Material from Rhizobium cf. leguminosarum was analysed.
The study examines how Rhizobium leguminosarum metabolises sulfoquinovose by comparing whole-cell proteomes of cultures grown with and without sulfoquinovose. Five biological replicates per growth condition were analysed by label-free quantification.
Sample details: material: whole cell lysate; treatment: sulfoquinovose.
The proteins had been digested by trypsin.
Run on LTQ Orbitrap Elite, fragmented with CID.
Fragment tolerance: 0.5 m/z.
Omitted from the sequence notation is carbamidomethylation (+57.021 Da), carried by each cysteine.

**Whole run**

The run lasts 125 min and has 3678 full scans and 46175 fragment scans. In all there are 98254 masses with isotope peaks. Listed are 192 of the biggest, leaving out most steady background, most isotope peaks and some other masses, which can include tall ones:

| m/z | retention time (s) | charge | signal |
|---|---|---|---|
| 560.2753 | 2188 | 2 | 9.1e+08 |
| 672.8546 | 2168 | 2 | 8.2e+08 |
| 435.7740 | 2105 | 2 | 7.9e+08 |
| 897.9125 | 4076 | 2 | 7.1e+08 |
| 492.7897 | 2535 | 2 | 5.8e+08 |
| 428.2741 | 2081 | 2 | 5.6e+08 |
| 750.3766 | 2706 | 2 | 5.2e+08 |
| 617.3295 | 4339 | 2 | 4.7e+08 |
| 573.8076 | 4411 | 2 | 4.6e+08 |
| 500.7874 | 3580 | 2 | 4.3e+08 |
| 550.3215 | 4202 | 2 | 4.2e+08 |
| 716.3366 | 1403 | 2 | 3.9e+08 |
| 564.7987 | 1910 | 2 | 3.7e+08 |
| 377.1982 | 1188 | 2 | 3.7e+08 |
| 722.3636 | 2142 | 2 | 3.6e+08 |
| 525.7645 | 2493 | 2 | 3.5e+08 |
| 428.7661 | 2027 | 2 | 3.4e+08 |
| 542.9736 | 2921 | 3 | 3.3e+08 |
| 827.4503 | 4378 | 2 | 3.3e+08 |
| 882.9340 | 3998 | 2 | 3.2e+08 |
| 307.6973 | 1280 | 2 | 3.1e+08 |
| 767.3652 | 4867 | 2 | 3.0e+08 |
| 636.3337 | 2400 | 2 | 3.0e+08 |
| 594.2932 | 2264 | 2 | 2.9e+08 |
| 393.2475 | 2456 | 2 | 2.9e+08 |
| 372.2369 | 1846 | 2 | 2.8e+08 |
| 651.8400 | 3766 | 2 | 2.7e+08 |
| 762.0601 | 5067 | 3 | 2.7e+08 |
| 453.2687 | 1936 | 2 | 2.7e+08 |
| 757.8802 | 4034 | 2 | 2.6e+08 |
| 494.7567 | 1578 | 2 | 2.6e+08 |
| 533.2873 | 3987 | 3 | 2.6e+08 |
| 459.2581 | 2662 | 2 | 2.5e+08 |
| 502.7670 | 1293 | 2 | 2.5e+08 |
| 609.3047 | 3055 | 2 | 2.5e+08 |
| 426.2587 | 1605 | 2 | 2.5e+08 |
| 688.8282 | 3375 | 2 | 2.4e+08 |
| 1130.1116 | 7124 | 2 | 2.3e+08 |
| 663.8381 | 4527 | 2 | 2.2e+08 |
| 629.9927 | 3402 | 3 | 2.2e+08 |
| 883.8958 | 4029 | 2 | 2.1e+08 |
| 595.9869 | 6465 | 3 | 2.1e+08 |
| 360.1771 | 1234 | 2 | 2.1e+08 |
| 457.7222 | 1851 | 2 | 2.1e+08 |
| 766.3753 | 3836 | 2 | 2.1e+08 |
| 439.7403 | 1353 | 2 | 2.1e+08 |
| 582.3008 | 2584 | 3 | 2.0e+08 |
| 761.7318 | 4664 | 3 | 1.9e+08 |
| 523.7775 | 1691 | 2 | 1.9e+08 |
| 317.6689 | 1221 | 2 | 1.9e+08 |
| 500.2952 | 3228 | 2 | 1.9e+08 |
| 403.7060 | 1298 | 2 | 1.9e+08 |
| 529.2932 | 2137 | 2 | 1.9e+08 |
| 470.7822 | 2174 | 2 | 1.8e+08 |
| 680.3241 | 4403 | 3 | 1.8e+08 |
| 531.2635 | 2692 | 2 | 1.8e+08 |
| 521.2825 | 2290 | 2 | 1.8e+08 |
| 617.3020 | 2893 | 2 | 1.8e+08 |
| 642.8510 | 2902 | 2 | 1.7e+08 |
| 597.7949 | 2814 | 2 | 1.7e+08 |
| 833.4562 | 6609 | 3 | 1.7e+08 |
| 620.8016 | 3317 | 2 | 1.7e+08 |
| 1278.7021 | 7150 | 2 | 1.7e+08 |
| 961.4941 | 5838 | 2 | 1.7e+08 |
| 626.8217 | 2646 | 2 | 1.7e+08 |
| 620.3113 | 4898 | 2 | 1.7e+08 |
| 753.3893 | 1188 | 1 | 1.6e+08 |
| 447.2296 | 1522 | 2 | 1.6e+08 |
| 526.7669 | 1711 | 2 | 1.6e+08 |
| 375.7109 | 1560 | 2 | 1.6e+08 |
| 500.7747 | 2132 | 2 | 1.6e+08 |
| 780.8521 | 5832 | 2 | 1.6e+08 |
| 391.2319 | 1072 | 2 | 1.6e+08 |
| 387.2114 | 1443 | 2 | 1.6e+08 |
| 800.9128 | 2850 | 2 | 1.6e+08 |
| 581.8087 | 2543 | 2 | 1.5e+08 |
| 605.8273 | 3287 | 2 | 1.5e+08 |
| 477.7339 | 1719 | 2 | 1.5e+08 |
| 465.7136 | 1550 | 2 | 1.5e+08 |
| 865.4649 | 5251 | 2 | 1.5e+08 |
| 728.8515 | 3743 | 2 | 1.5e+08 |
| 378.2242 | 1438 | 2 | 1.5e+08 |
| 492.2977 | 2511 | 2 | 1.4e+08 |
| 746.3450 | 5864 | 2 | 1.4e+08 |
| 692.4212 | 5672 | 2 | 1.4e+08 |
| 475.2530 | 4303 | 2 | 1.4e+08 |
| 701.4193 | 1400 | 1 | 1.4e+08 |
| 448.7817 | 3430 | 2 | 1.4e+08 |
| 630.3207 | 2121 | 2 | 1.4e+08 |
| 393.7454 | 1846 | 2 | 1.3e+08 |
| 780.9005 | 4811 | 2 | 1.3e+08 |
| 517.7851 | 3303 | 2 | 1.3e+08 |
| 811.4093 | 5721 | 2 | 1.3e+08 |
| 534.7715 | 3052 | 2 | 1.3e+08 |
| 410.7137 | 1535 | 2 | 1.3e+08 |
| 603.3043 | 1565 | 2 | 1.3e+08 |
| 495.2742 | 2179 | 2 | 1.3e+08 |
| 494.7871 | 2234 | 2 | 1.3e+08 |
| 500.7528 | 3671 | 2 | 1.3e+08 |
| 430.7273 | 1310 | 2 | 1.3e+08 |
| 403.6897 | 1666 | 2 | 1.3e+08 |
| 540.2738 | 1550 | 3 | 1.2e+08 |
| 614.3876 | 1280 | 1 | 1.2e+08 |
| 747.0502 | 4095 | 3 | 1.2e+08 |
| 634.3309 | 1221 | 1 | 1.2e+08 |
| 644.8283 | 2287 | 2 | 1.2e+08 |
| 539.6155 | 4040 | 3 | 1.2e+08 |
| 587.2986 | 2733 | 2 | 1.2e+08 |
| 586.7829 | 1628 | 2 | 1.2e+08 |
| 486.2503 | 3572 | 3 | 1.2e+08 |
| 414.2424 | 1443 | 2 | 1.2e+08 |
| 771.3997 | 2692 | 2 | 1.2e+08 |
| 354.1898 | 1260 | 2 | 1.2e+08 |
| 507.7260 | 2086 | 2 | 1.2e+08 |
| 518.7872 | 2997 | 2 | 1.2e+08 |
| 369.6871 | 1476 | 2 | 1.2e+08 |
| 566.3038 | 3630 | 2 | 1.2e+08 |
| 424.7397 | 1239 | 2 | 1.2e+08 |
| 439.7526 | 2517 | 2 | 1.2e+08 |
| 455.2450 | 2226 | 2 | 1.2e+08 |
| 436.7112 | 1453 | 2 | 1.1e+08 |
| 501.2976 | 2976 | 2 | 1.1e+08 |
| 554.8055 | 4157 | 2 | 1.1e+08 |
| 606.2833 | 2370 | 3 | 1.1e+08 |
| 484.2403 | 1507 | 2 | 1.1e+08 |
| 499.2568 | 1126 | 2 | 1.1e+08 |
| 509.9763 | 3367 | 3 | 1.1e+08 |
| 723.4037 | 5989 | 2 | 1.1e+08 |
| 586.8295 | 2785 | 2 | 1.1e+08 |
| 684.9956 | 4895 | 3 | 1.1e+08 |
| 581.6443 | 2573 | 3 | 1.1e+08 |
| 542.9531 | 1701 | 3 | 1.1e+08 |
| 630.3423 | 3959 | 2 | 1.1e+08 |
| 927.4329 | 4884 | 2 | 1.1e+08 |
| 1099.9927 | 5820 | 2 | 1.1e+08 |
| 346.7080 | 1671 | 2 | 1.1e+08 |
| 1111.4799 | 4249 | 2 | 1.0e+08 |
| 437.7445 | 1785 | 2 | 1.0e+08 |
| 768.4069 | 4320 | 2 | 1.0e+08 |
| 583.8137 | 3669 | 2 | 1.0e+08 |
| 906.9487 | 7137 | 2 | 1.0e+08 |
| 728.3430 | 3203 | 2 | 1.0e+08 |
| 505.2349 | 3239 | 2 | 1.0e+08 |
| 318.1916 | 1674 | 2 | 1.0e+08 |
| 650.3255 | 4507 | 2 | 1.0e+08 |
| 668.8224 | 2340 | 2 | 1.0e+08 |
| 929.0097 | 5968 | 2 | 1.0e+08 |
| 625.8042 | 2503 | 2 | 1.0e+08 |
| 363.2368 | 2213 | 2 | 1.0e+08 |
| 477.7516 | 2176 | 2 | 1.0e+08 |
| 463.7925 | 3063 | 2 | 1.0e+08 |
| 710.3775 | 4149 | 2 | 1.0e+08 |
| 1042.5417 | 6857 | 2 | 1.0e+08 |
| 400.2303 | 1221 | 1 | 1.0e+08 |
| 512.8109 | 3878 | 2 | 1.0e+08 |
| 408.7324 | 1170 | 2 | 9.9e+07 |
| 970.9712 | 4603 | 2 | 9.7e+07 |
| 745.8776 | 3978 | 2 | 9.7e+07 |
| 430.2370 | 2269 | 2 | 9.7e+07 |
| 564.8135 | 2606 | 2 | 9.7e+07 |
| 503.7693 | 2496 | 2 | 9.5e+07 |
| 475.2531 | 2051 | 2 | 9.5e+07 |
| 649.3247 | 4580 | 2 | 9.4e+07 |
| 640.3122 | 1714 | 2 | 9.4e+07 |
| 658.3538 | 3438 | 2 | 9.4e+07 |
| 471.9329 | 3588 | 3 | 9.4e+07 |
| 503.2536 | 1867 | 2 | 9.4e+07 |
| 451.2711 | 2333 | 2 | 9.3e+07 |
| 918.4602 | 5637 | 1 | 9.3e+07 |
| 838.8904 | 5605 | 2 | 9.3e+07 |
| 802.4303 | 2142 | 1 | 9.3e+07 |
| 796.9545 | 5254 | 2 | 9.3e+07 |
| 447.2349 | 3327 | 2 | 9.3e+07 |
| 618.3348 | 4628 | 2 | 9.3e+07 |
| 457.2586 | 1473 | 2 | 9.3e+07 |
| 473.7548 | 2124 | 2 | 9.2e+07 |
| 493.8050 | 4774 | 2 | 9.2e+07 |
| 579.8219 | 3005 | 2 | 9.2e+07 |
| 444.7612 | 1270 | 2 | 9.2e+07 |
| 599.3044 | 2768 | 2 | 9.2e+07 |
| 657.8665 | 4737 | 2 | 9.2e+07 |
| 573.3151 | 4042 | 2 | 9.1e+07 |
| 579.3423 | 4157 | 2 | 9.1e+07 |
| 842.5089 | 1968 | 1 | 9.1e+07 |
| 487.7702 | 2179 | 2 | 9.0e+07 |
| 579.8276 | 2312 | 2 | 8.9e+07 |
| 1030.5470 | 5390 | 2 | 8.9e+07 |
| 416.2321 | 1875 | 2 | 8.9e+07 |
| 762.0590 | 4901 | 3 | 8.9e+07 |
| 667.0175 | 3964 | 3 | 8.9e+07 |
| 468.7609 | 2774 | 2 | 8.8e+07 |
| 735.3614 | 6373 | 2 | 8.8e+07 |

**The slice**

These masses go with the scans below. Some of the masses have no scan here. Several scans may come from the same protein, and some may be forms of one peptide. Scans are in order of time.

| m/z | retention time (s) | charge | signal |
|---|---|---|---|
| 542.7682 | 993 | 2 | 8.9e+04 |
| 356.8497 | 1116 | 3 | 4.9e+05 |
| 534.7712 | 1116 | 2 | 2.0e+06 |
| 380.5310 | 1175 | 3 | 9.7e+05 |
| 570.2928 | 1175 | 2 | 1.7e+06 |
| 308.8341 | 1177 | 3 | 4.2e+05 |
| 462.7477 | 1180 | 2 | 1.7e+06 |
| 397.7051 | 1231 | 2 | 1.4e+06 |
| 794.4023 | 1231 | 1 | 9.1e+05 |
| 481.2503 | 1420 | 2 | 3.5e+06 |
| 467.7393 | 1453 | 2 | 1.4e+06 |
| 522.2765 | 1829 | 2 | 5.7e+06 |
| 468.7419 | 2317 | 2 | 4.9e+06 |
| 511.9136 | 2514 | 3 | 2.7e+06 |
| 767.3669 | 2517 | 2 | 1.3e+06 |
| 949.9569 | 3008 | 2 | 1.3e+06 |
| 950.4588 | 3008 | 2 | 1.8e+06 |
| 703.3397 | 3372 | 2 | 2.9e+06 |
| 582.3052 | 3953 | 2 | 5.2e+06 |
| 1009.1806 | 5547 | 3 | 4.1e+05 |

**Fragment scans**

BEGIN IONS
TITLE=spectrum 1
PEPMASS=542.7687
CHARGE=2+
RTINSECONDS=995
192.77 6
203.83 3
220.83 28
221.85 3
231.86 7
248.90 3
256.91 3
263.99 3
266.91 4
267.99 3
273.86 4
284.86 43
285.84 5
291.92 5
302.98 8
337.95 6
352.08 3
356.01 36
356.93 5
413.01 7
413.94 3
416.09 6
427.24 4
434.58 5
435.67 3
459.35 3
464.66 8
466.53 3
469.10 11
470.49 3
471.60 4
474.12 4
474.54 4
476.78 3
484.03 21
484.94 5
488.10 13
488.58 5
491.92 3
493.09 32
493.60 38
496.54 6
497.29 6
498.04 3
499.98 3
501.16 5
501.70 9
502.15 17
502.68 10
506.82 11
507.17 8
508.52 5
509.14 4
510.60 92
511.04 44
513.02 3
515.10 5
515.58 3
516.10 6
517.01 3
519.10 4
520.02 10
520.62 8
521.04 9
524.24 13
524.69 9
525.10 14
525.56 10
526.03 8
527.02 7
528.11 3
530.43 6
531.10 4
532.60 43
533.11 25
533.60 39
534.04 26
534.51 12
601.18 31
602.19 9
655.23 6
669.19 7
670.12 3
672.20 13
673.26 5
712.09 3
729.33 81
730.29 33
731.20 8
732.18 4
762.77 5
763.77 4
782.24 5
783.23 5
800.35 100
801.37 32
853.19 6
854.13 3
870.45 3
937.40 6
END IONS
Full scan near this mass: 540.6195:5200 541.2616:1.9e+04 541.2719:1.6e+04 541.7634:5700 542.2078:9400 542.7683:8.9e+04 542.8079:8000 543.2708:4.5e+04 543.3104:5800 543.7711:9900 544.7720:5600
Interpretation: M(ox)HAGAGQIAGR (confident, 99%)
Fragment ions: y9 (800.35); y8 (729.33); b2 (284.86); b3 (356.01); y8 M+1 (730.29); y9 M+1 (801.37); y6 (601.18); b5 (484.03); y7 (672.20); y10(2+) (469.10); y6 M+1 (602.19); y3 (302.98); b7 (669.19); b4 (413.01); y4 (416.09); y10 (937.40); y7-NH3 (655.23); b3-H2O (337.95); b9 (853.19); b5 M+1 (484.94); b3 M+1 (356.93); b8 (782.24); y7 M+1 (673.26); b2-H2O (266.91); a2 (256.91); b7 M+1 (670.12); b4 M+1 (413.94); b9 M+1 (854.13)

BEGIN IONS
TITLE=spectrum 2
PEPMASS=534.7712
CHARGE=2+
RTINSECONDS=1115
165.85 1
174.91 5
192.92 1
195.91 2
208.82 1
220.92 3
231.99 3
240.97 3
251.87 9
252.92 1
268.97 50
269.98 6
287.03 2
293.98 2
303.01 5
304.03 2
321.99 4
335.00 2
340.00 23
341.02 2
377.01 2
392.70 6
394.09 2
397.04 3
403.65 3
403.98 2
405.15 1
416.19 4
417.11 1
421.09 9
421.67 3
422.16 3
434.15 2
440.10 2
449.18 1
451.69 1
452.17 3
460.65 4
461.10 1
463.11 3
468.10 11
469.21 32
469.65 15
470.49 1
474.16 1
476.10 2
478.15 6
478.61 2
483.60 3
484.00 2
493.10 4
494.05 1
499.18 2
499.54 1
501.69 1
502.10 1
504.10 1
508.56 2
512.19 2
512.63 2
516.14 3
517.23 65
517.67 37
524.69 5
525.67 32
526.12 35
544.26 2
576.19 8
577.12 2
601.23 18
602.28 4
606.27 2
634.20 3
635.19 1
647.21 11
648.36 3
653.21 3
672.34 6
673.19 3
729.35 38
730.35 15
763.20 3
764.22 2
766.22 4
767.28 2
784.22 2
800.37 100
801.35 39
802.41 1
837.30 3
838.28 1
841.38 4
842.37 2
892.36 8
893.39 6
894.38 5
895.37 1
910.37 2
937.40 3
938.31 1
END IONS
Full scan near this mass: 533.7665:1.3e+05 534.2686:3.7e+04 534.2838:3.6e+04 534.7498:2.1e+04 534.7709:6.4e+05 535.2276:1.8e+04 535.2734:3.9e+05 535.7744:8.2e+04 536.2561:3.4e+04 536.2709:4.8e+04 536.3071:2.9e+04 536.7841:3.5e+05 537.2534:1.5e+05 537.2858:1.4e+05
Compared with scan 1, the neutral mass is about 15.99 Da lighter. Recurring here: that scan's y4, y6, y7, y8, y9, y10 and y10(2+). Shifted by that mass: that scan's b2 to 268.97, b3 to 340.00, b4 to 397.04, b5 to 468.10, b7 to 653.21.
Interpretation: MHAGAGQIAGR (confident, 99%)
Fragment ions: y9 (800.37); b2 (268.97); y9 M+1 (801.35); y8 (729.35); p-H2O(2+) (526.12); y10(2+) (469.21); b3 (340.00); y6 (601.23); y8 M+1 (730.35); b5 (468.10); y7 (672.34); b10 (894.38); b8 (766.22); b3-H2O (321.99); y6 M+1 (602.28); y4 (416.19); a2 (240.97); y10 (937.40); b9 (837.30); b7 (653.21); y7 M+1 (673.19); b4 (397.04); y2 (231.99); a5 (440.10); b8 M+1 (767.28); b9 M+1 (838.28); y4 M+1 (417.11); y10 M+1 (938.31); b10 M+1 (895.37)

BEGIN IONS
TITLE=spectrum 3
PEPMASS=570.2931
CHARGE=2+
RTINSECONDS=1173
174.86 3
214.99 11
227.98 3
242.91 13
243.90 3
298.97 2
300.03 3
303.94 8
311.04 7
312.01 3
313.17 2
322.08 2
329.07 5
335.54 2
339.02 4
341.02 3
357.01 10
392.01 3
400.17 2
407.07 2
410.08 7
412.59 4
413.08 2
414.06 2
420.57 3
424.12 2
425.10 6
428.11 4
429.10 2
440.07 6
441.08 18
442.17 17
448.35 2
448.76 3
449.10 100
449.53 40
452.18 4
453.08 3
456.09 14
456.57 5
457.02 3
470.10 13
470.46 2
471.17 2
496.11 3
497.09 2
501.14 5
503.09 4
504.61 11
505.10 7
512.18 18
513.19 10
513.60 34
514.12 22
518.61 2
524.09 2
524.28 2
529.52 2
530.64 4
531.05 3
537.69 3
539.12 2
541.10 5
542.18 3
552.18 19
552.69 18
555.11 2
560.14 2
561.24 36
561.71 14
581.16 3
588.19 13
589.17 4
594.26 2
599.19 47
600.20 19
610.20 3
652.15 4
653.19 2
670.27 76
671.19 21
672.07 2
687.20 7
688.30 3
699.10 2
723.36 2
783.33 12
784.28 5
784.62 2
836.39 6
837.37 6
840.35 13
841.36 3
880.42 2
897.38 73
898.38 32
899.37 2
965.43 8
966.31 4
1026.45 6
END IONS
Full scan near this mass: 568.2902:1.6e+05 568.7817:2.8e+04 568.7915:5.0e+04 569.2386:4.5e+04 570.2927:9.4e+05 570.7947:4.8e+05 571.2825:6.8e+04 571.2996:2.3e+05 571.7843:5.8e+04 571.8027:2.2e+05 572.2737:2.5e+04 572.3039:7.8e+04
Interpretation: IEGGLASAHER (confident, 99%)
Fragment ions: y9(2+) (449.10); y6 (670.27); y9 (897.38); y5 (599.19); p-H2O(2+) (561.24); y10(2+) (513.60); y9 M+1 (898.38); y6 M+1 (671.19); y5 M+1 (600.20); y4 (512.18); y3 (441.08); y8 (840.35); b5 (470.10); b2 (242.91); y7 (783.33); a2 (214.99); b4 (357.01); b10 (965.43); b9 (836.39); y10 (1026.45); y7 M+1 (784.28); a4 (329.07); b10 M+1 (966.31); y6-H2O (652.15); b4-H2O (339.02); b5-H2O (452.18); b7-H2O (610.20); y5-H2O (581.16); y8 M+1 (841.36); y9-NH3 (880.42); y3-NH3 (424.12)

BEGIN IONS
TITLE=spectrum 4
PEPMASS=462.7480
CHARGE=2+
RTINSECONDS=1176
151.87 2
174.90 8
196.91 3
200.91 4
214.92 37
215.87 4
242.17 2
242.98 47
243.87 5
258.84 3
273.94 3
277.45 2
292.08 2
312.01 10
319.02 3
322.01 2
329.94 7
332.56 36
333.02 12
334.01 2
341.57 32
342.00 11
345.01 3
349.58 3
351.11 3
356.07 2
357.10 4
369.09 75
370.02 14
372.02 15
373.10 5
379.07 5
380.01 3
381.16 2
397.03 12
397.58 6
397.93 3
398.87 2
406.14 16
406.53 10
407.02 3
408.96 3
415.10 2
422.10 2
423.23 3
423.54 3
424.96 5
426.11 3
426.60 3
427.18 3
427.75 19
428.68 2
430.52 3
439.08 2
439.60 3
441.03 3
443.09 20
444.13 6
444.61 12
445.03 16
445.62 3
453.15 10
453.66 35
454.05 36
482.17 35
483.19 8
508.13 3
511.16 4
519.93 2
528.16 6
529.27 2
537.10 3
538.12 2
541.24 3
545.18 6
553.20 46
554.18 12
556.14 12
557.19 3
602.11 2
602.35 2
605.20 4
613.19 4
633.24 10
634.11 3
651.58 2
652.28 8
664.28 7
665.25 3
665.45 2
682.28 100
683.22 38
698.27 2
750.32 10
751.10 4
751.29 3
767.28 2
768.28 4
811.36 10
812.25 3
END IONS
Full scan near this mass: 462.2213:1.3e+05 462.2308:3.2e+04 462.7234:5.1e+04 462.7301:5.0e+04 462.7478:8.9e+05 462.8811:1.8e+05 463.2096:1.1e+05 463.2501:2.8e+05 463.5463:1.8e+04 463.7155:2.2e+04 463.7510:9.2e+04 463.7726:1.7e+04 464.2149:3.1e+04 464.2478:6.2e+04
Interpretation: LEEALGHR (probable, 90%); or IEEAIGHR (unlikely, 10%)
Leucine and isoleucine cannot be told apart here.
Fragment ions (best match): y6 (682.28); y3 (369.09); b2 (242.98); y5 (553.20); y6 M+1 (683.22); a2 (214.92); p-H2O(2+) (454.05); y4 (482.17); y6(2+) (341.57); b4 (443.09); y7(2+) (406.14); b3 (372.02); y3 M+1 (370.02); y5 M+1 (554.18); b5 (556.14); y2 (312.01); y7 (811.36); b7 (750.32); y4 M+1 (483.19); y1 (174.90); y6-H2O (664.28); b4 M+1 (444.13); b3 M+1 (373.10); b6 (613.19); y7 M+1 (812.25); y3-H2O (351.11); b5 M+1 (557.19)

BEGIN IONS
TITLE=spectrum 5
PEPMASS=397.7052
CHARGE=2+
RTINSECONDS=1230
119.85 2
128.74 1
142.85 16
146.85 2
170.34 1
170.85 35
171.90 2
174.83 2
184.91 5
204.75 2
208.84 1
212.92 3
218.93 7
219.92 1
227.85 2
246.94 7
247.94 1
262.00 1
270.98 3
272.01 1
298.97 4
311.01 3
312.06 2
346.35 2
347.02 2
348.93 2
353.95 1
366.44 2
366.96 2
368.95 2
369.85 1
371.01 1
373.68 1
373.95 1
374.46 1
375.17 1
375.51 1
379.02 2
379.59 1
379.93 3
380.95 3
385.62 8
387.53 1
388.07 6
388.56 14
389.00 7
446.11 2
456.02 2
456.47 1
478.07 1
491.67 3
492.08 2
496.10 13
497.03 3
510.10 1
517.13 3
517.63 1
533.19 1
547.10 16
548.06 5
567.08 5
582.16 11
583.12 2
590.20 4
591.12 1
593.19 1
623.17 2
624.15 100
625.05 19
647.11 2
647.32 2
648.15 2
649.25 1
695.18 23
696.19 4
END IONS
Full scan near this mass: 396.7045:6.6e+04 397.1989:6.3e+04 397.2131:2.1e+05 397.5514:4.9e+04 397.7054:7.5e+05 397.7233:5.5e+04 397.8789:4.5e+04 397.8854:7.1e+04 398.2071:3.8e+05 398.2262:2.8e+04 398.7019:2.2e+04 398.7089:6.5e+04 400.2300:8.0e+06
Interpretation: VAGAFSDK (confident, 99%)
Fragment ions: y6 (624.15); b2 (170.85); y7 (695.18); y6 M+1 (625.05); a2 (142.85); p-H2O(2+) (388.56); y4 (496.10); y5 (567.08); y7 M+1 (696.19); b4 (298.97); y4 M+1 (497.03); a4 (270.98); b3 (227.85); y3 (348.93)

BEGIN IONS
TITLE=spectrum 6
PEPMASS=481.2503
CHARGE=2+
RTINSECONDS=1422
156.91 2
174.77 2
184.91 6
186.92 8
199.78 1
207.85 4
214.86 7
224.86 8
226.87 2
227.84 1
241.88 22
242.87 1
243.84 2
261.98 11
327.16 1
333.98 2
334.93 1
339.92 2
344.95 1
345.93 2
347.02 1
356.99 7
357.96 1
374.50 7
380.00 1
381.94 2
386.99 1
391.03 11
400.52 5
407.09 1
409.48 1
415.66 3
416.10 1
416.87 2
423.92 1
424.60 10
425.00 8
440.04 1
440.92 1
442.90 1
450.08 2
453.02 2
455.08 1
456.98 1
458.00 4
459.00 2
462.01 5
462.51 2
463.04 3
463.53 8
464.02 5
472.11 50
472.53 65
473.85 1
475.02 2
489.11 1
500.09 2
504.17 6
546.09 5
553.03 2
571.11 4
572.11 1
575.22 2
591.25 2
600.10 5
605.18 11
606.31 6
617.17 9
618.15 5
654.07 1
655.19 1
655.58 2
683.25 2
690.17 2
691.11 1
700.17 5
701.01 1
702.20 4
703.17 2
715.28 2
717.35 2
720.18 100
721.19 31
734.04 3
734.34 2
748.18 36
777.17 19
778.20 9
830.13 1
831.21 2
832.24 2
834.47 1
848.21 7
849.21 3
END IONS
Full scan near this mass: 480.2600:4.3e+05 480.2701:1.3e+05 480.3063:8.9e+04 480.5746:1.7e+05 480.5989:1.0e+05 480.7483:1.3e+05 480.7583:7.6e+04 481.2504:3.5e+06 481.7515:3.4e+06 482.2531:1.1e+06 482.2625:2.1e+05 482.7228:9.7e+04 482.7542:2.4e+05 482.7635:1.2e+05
Interpretation: LQDTLESR (confident, 99%)
Fragment ions: y6 (720.18); p-H2O(2+) (472.53); y6 M+1 (721.19); b2 (241.88); y3 (391.03); y2 (261.98); y5 (605.18); y7(2+) (424.60); b2-NH3 (224.86); b3 (356.99); y7 (848.21); y4 (504.17); b6 (700.17); b5 (571.11); b4 (458.00); y6-H2O (702.20); y7 M+1 (849.21); y7-NH3 (831.21); b6 M+1 (701.01); b3 M+1 (357.96); b5 M+1 (572.11)

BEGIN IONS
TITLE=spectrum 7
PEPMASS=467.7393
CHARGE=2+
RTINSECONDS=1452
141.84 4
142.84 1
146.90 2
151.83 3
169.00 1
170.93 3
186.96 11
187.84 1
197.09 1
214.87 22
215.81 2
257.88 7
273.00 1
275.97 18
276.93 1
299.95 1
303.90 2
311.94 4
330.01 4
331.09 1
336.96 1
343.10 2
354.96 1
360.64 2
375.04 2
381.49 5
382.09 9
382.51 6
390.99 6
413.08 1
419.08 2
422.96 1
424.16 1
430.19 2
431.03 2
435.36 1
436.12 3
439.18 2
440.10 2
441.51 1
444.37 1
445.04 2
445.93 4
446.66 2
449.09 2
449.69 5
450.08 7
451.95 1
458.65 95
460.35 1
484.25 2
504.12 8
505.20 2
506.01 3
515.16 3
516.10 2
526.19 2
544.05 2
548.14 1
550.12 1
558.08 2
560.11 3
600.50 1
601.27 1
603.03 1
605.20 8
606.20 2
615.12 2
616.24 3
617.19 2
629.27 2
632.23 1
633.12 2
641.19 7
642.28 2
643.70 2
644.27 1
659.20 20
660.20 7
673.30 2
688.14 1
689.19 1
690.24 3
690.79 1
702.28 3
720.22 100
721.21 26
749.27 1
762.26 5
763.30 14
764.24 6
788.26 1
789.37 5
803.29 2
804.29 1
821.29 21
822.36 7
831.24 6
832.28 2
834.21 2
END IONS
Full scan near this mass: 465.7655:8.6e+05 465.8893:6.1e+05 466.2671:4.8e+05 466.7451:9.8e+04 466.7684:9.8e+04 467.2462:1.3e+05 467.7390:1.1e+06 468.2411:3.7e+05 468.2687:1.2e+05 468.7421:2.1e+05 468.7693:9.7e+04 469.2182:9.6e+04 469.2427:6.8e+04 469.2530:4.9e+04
Interpretation: LTDTLDEK (confident, 99%)
Fragment ions: y6 (720.22); p-H2O(2+) (458.65); y6 M+1 (721.21); b2 (214.87); y7 (821.29); b6 (659.20); y2 (275.97); a2 (186.96); y4 (504.12); y5 (605.20); b6 M+1 (660.20); b6-H2O (641.19); y7 M+1 (822.36); y3 (390.99); b3 (330.01); b3-H2O (311.94); y6-H2O (702.28); y7-H2O (803.29); y5 M+1 (606.20); b6-H2O M+1 (642.28); y4 M+1 (505.20); y7-H2O M+1 (804.29)

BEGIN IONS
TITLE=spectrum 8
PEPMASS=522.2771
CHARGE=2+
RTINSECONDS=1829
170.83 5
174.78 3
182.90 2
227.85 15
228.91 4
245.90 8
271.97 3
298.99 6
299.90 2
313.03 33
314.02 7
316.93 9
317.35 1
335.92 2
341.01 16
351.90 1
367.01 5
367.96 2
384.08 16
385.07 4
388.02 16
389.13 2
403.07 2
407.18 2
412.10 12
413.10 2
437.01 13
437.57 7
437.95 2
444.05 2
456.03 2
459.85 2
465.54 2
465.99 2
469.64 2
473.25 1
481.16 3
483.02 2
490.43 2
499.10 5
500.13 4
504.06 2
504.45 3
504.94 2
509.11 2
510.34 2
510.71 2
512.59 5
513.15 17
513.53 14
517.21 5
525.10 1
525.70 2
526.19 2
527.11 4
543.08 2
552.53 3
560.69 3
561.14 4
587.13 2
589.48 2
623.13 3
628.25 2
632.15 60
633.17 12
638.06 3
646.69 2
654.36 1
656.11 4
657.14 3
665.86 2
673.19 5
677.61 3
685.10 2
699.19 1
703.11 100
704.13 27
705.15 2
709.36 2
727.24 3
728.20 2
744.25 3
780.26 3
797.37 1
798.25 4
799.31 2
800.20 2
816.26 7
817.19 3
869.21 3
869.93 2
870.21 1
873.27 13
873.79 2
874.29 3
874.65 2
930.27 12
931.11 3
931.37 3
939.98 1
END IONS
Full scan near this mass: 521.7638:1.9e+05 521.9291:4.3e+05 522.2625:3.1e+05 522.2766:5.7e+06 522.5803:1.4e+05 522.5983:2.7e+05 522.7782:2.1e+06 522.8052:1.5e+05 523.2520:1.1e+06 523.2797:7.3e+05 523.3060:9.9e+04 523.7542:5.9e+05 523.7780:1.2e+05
Interpretation: LGGLADEAAAR (confident, 99%)
Fragment ions: y7 (703.11); y6 (632.15); a4 (313.03); y7 M+1 (704.13); p-H2O(2+) (513.15); a5 (384.08); y4 (388.02); b4 (341.01); b3 (227.85); y9(2+) (437.01); y9 (873.27); y10 (930.27); b5 (412.10); y6 M+1 (633.17); y3 (316.93); y2 (245.90); y8 (816.26); y3-H2O (298.99); b2 (170.83); b6 (527.11); b7 (656.11); b9-H2O (780.26); b8 (727.24); y8 M+1 (817.19); b7-H2O (638.06); y10 M+1 (931.11); b10 (869.21); b5 M+1 (413.10); y4 M+1 (389.13)

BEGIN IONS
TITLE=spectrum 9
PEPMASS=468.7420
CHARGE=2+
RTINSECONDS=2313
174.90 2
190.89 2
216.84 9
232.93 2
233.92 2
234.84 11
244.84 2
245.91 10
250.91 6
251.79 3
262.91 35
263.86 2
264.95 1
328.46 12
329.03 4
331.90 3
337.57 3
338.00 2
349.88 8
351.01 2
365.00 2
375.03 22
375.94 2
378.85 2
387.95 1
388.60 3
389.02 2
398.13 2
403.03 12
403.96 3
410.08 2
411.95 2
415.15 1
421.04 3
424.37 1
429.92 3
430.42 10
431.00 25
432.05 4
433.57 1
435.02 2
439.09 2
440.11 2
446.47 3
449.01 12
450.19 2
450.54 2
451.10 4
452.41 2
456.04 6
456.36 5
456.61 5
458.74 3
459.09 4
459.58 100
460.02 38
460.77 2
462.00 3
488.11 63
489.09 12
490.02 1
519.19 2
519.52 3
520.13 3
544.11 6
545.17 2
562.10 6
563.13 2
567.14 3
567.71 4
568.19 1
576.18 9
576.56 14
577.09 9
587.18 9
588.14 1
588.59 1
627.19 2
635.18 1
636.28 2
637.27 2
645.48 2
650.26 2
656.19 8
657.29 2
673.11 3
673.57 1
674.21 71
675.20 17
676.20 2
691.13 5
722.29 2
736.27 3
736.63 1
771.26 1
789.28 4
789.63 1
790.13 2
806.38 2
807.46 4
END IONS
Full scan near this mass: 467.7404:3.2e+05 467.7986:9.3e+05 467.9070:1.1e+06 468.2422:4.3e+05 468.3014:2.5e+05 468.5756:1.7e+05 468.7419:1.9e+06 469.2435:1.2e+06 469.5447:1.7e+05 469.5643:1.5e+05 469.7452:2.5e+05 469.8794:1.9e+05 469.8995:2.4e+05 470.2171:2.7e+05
Interpretation: FDSVLEAR (confident, 99%)
Fragment ions: p-H2O(2+) (459.58); y6 (674.21); y4 (488.11); b2 (262.91); b4-H2O (431.00); y3 (375.03); y6 M+1 (675.20); b4 (449.01); y4 M+1 (489.09); a2 (234.84); y2 (245.91); y5 (587.18); y6-H2O (656.19); b3 (349.88); b5 (562.10); b5-H2O (544.11); b6 (691.13); y7 (789.28); b4-H2O M+1 (432.05); a4 (421.04); b6-H2O (673.11); b3-H2O (331.90); y3 M+1 (375.94); b4 M+1 (450.19); y1 (174.90); b5 M+1 (563.13); b5-H2O M+1 (545.17); y6-H2O M+1 (657.29); b3 M+1 (351.01); y5 M+1 (588.14)

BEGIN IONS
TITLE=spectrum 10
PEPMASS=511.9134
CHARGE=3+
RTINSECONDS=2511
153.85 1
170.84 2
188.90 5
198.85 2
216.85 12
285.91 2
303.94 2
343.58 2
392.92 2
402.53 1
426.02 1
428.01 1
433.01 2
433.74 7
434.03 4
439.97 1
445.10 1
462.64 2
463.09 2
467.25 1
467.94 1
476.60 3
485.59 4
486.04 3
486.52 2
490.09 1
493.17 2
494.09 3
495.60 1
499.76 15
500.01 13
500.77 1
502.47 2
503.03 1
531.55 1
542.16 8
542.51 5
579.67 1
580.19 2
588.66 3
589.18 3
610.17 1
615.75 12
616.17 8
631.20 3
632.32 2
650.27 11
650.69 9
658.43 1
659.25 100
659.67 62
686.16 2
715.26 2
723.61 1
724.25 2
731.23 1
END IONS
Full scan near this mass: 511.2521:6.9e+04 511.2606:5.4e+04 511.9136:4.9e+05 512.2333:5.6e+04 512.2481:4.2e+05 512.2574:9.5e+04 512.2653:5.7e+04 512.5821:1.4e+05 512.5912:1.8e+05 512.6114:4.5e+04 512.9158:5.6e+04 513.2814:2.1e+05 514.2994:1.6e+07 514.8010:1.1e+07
Interpretation: SESFLNAVSATHDR (confident, 99%)
Fragment ions: y12(2+) (659.25); b2 (216.85); y11(2+) (615.75); y12-H2O(2+) or a6 (650.27); y10(2+) (542.16); a2 (188.90); y9(2+) (485.59); y7(2+) (392.92); y6 (686.16); b3 (303.94)

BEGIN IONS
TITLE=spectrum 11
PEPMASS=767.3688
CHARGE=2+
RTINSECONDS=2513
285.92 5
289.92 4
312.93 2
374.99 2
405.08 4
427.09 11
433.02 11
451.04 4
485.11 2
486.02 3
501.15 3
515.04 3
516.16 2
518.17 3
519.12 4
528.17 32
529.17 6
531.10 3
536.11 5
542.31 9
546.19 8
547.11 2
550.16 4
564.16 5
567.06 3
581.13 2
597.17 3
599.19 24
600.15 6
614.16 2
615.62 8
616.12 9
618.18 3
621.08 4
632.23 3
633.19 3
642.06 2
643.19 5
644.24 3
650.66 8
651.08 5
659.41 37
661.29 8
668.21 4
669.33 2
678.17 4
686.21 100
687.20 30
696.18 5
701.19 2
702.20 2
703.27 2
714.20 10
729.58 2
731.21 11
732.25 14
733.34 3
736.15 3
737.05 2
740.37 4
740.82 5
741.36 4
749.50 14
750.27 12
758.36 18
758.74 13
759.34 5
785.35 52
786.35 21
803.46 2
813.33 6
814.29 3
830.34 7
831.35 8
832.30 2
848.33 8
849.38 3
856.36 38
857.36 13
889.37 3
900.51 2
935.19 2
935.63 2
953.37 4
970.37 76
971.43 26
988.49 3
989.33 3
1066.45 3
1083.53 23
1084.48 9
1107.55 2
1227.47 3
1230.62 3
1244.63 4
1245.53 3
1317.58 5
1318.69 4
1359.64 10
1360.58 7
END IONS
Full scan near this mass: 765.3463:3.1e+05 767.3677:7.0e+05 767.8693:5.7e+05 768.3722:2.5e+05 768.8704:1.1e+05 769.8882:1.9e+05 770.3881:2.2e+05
The same neutral mass as scan 10, at another charge and at about the same time. Recurring here: scan 10's y6, y10(2+), y11(2+) and y12(2+).
Interpretation: SESFLNAVSATHDR (confident, 99%)
Fragment ions: y6 (686.21); y9 (970.37); y7 (785.35); y8 (856.36); y12(2+) (659.41); y4 (528.17); y6 M+1 (687.20); y9 M+1 (971.43); y5 (599.19); y10 (1083.53); y7 M+1 (786.35); p-H2O(2+) (758.36); b7-NH3 (732.25); y8 M+1 (857.36); y3 (427.09); b4-H2O (433.02); b7-H2O (731.21); b13 (1359.64); y10(2+) (542.31); y11(2+) (616.12); y10 M+1 (1084.48); b6-NH3 (661.29); b8-NH3 (831.35); b5-H2O (546.19); b8 (848.33); b13 M+1 (1360.58); b8-H2O (830.34); y5 M+1 (600.15); y4 M+1 (529.17); b5 (564.16); a5 (536.11); y12 (1317.58); b6 (678.17); b4 (451.04); y6-H2O (668.21); y12 M+1 (1318.69); b12 (1244.63); y9-NH3 (953.37); b8 M+1 (849.38); b12 M+1 (1245.53); y10-NH3 (1066.45); b7-NH3 M+1 (733.34); b10-NH3 (989.33); y11 (1230.62); b12-NH3 (1227.47); b10-H2O (988.49); b8-NH3 M+1 (832.30); b11 (1107.55); b5-H2O M+1 (547.11)

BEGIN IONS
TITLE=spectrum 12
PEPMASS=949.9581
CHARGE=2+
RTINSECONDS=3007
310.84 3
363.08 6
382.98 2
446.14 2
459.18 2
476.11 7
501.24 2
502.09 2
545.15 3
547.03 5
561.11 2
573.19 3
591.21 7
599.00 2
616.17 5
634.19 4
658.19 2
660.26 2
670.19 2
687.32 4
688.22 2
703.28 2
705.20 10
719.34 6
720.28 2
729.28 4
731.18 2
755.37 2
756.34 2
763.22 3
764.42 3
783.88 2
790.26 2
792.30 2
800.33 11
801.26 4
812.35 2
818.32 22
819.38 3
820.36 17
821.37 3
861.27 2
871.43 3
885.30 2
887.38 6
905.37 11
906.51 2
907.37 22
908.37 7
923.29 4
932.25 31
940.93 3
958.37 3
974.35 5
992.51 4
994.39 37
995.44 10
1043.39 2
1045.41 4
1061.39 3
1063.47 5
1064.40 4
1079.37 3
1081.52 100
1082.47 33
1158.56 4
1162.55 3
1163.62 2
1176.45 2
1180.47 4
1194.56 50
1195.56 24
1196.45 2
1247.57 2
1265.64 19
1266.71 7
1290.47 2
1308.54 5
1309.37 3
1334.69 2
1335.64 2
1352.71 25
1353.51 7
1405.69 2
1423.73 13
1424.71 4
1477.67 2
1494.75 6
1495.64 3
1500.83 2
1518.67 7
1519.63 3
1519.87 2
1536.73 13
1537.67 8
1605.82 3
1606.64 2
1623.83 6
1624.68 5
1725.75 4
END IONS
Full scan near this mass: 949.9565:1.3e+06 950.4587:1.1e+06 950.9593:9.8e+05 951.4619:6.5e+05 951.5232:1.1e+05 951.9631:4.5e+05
Interpretation: FQEAASAISSSTQDLSTR (confident, 99%)
Fragment ions: y10 (1081.52); y11 (1194.56); y9 (994.39); y10 M+1 (1082.47); y13 (1352.71); y11 M+1 (1195.56); b8 (818.32); y8 (907.37); y12 (1265.64); y7 (820.36); b15 (1536.73); y14 or b14 (1423.73); b8-H2O (800.33); b9 (905.37); y9 M+1 (995.44); b7 (705.20); b15 M+1 (1537.67); b15-H2O (1518.67); y5 (591.21); y8 M+1 (908.37); y12 M+1 (1266.71); y6 (719.34); b9-H2O (887.38); y3 (363.08); y15 (1494.75); y10-H2O (1063.47); b6-H2O (616.17); b10-H2O (974.35); b13 (1308.54); b10 (992.51); b7-H2O (687.32); b6 (634.19); b12 (1180.47); y15 M+1 (1495.64); b12-H2O (1162.55); b13 M+1 (1309.37); b8 M+1 (819.38); b11 (1079.37); b11-H2O (1061.39); p-H2O(2+) (940.93); y7 M+1 (821.37); y5-H2O (573.19); a8 (790.26); y15-NH3 (1477.67); y11-H2O (1176.45); y6 M+1 (720.28); b9 M+1 (906.51); y12-H2O (1247.57)

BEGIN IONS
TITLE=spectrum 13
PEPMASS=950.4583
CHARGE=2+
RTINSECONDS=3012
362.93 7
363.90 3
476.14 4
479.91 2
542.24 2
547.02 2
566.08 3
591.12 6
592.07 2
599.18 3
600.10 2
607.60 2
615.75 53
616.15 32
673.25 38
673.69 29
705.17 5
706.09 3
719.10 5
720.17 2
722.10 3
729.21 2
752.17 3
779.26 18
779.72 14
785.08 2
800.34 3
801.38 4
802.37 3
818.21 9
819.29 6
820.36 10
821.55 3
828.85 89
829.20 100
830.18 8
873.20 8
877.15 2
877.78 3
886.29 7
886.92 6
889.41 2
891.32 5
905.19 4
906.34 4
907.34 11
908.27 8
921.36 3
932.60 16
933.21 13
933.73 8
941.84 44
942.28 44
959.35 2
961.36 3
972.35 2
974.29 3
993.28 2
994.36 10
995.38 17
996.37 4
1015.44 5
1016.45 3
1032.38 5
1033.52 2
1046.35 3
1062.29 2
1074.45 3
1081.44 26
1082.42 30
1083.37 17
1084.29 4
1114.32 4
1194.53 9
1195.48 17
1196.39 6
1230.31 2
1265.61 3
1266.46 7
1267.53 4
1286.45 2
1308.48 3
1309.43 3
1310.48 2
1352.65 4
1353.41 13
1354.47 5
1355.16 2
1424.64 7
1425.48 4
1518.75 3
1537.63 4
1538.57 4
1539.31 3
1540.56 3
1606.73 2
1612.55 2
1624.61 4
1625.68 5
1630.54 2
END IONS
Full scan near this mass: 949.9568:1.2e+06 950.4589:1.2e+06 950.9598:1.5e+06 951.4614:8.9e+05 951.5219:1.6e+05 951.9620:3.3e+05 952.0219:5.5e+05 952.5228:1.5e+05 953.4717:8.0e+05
Interpretation: FQEAASAISSSTQDLSTR via the M+1 peak (confident, 98%)
Fragment ions: p-NH3(2+) (941.84); b6-H2O (616.15); y10 (1081.44); y8 (907.34); y9 (994.36); y7 (820.36); b8 (818.21); y11 (1194.53); b8 M+1 (819.29); b7 (705.17); y13 (1352.65); b8-NH3 (801.38); b13 (1308.48); b8-H2O (800.34); b10-H2O (974.29); y12 (1265.61); b7 M+1 (706.09); b13 M+1 (1309.43); y7 M+1 (821.55); y8-H2O (889.41)

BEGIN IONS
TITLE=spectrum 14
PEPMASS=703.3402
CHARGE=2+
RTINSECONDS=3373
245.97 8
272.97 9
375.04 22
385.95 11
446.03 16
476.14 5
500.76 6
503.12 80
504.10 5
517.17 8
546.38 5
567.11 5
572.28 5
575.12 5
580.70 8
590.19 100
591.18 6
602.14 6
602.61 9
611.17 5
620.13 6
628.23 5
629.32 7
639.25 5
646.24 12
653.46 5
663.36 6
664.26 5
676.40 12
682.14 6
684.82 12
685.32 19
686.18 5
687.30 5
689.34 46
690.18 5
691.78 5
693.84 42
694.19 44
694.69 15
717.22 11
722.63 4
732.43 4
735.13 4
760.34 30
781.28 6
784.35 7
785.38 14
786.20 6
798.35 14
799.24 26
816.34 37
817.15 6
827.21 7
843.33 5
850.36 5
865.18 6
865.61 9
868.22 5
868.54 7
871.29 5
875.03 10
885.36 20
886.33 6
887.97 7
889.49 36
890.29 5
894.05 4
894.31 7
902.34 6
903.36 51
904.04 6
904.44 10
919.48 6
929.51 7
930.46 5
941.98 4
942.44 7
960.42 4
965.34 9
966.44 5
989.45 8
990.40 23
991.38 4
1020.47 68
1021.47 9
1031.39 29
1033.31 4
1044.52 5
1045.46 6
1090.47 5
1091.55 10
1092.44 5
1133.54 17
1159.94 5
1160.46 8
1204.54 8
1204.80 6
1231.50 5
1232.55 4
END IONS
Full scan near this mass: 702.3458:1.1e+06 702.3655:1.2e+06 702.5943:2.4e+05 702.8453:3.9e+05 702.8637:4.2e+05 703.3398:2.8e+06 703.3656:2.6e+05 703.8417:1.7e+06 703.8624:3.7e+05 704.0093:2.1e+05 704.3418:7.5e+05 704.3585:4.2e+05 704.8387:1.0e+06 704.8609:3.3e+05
Interpretation: SNAIMEAVSGAEAR (confident, 99%)
Fragment ions: y6 (590.19); y5 (503.12); y10 (1020.47); b9 (903.36); y7 (689.34); p-H2O(2+) (694.19); b8 (816.34); y9 (889.49); y8 (760.34); b11 (1031.39); b8-NH3 (799.24); y3 (375.04); b9-H2O (885.36); y11 (1133.54); b8-H2O (798.35); b6 (646.24); b7 (717.22); y10 M+1 (1021.47); b3 (272.97); y12 (1204.54); b12 (1160.46); b5 (517.17); y2 (245.97); b10-H2O (942.44); b8 M+1 (817.15); y6 M+1 (591.18); y5 M+1 (504.10); y9-H2O (871.29); y6-H2O (572.28); b13 (1231.50); b6-H2O (628.23); y7 M+1 (690.18); b10 (960.42); b13 M+1 (1232.55)

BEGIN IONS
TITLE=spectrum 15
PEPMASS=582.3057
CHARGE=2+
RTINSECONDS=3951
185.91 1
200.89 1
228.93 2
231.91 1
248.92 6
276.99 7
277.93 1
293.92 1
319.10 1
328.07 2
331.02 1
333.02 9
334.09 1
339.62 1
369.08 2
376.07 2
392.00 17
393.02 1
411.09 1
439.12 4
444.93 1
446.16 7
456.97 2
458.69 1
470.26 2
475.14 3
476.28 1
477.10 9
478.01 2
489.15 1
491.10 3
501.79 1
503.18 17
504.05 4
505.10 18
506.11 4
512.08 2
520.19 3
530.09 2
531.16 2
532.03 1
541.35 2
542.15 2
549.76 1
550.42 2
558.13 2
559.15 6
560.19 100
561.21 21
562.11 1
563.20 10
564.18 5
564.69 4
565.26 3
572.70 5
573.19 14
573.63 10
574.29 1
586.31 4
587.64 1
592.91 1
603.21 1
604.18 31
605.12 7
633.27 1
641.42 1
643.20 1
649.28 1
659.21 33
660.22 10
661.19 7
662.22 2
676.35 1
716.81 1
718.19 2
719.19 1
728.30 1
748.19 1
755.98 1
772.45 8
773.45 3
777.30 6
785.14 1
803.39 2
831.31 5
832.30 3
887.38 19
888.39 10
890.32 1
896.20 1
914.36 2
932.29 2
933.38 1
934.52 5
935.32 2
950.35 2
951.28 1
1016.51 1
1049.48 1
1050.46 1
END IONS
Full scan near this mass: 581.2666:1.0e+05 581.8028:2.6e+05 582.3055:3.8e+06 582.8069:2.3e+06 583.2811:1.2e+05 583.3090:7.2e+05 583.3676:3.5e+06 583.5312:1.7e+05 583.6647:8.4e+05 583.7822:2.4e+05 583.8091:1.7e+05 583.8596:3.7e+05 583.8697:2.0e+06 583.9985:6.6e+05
Interpretation: FEDLVGGLTGR (confident, 99%)
Fragment ions: y6 (560.19); y7 (659.21); b5 (604.18); y6 M+1 (561.21); y9 (887.38); b4 (505.10); y5 (503.18); b3 (392.00); p-H2O(2+) (573.19); y7 M+1 (660.22); y9 M+1 (888.39); a4 (477.10); y3 (333.02); y8 (772.45); b2 (276.99); b6 (661.19); b5 M+1 (605.12); y4 (446.16); a2 (248.92); b8 (831.31); b4 M+1 (506.11); y5 M+1 (504.05); b5-H2O (586.31); y8 M+1 (773.45); b8 M+1 (832.30); b9-H2O (914.36); b9 (932.29); b6 M+1 (662.22); b9 M+1 (933.38); b3 M+1 (393.02)

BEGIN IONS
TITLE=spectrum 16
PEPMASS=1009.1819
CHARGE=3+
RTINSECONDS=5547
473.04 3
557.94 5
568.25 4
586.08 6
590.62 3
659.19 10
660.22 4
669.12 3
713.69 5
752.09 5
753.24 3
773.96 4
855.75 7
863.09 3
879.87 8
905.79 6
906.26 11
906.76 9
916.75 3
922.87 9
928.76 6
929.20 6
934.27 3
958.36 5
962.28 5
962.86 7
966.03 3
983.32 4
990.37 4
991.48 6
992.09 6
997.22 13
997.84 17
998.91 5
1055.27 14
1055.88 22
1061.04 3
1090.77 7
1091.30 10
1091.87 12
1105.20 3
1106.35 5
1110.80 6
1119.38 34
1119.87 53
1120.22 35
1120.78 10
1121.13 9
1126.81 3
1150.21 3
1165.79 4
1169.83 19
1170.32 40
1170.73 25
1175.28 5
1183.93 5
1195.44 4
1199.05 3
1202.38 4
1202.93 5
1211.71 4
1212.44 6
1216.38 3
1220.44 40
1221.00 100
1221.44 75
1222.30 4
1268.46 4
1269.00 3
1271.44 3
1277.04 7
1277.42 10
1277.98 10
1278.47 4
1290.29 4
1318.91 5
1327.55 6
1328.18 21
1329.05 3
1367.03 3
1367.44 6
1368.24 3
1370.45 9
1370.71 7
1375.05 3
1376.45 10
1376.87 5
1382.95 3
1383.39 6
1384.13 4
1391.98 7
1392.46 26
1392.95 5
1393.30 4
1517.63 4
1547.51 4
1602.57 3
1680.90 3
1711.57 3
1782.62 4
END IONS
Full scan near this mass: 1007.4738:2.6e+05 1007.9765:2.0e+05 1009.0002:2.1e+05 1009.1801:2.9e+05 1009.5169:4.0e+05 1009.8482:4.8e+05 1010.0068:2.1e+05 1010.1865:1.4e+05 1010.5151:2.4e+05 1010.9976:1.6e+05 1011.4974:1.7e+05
Interpretation: LEETLTTGADAITNAVSGTHVGLN(deam)GVLDQK (probable, 90%)
Fragment ions: y25(2+) (1221.00); y23(2+) (1119.87); y24(2+) (1170.32); y28(2+) (1392.46); y21(2+) (1055.88); y27(2+) (1328.18); y20(2+) (997.84); y18(2+) (906.26); y26(2+) (1277.42); y6 (659.19); b28(2+) (1376.45); y22(2+) (1091.30); b20(2+) (992.09); b5-H2O (568.25); y6 M+1 (660.22); b23(2+) (1126.81)

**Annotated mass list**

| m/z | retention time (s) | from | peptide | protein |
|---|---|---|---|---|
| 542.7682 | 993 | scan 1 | M(ox)HAGAGQIAGR | Apolipoprotein A1/A4/E domain-containing protein (A0A7Y2R601) |
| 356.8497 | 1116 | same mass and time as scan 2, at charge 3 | MHAGAGQIAGR | Apolipoprotein A1/A4/E domain-containing protein (A0A7Y2R601) |
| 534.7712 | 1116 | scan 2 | MHAGAGQIAGR | Apolipoprotein A1/A4/E domain-containing protein (A0A7Y2R601) |
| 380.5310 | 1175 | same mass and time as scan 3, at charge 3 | IEGGLASAHER | Apolipoprotein A1/A4/E domain-containing protein (A0A7Y2R601) |
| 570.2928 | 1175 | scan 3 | IEGGLASAHER | Apolipoprotein A1/A4/E domain-containing protein (A0A7Y2R601) |
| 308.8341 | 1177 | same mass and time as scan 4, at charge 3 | LEEALGHR | Apolipoprotein A1/A4/E domain-containing protein (A0A7Y2R601) |
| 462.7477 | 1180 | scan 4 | LEEALGHR | Apolipoprotein A1/A4/E domain-containing protein (A0A7Y2R601) |
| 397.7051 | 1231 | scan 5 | VAGAFSDK | Apolipoprotein A1/A4/E domain-containing protein (A0A7Y2R601) |
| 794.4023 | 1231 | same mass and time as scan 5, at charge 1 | VAGAFSDK | Apolipoprotein A1/A4/E domain-containing protein (A0A7Y2R601) |
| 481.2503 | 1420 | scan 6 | LQDTLESR | Apolipoprotein A1/A4/E domain-containing protein (A0A7Y2R601) |
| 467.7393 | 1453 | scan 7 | LTDTLDEK | Apolipoprotein A1/A4/E domain-containing protein (A0A7Y2R601) |
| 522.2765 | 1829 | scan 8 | LGGLADEAAAR | Apolipoprotein A1/A4/E domain-containing protein (A0A7Y2R601) |
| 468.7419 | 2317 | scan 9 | FDSVLEAR | Apolipoprotein A1/A4/E domain-containing protein (A0A7Y2R601) |
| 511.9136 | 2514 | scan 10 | SESFLNAVSATHDR | Apolipoprotein A1/A4/E domain-containing protein (A0A7Y2R601) |
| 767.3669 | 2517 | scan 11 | SESFLNAVSATHDR | Apolipoprotein A1/A4/E domain-containing protein (A0A7Y2R601) |
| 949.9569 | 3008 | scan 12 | FQEAASAISSSTQDLSTR | Apolipoprotein A1/A4/E domain-containing protein (A0A7Y2R601) |
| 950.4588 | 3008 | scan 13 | FQEAASAISSSTQDLSTR via the M+1 peak | Apolipoprotein A1/A4/E domain-containing protein (A0A7Y2R601) |
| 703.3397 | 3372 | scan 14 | SNAIMEAVSGAEAR | Apolipoprotein A1/A4/E domain-containing protein (A0A7Y2R601) |
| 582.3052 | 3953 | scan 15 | FEDLVGGLTGR | Apolipoprotein A1/A4/E domain-containing protein (A0A7Y2R601) |
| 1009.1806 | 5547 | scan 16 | LEETLTTGADAITNAVSGTHVGLN(deam)GVLDQK | Apolipoprotein A1/A4/E domain-containing protein (A0A7Y2R601) |

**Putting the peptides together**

- Scans 1, 2, 3, 4, 5, 6, 7, 8, 9, 10, 11, 12, 13, 14, 15 and 16: 13 peptides of Apolipoprotein A1/A4/E domain-containing protein (HLI17_17240, A0A7Y2R601, Rhizobium laguerreae). These scans cover residues 993-1014, 1037-1066, 1081-1088, 1103-1110, 1125-1154, 1191-1201, 1213-1234 and 1305-1333 of its 2330 residues.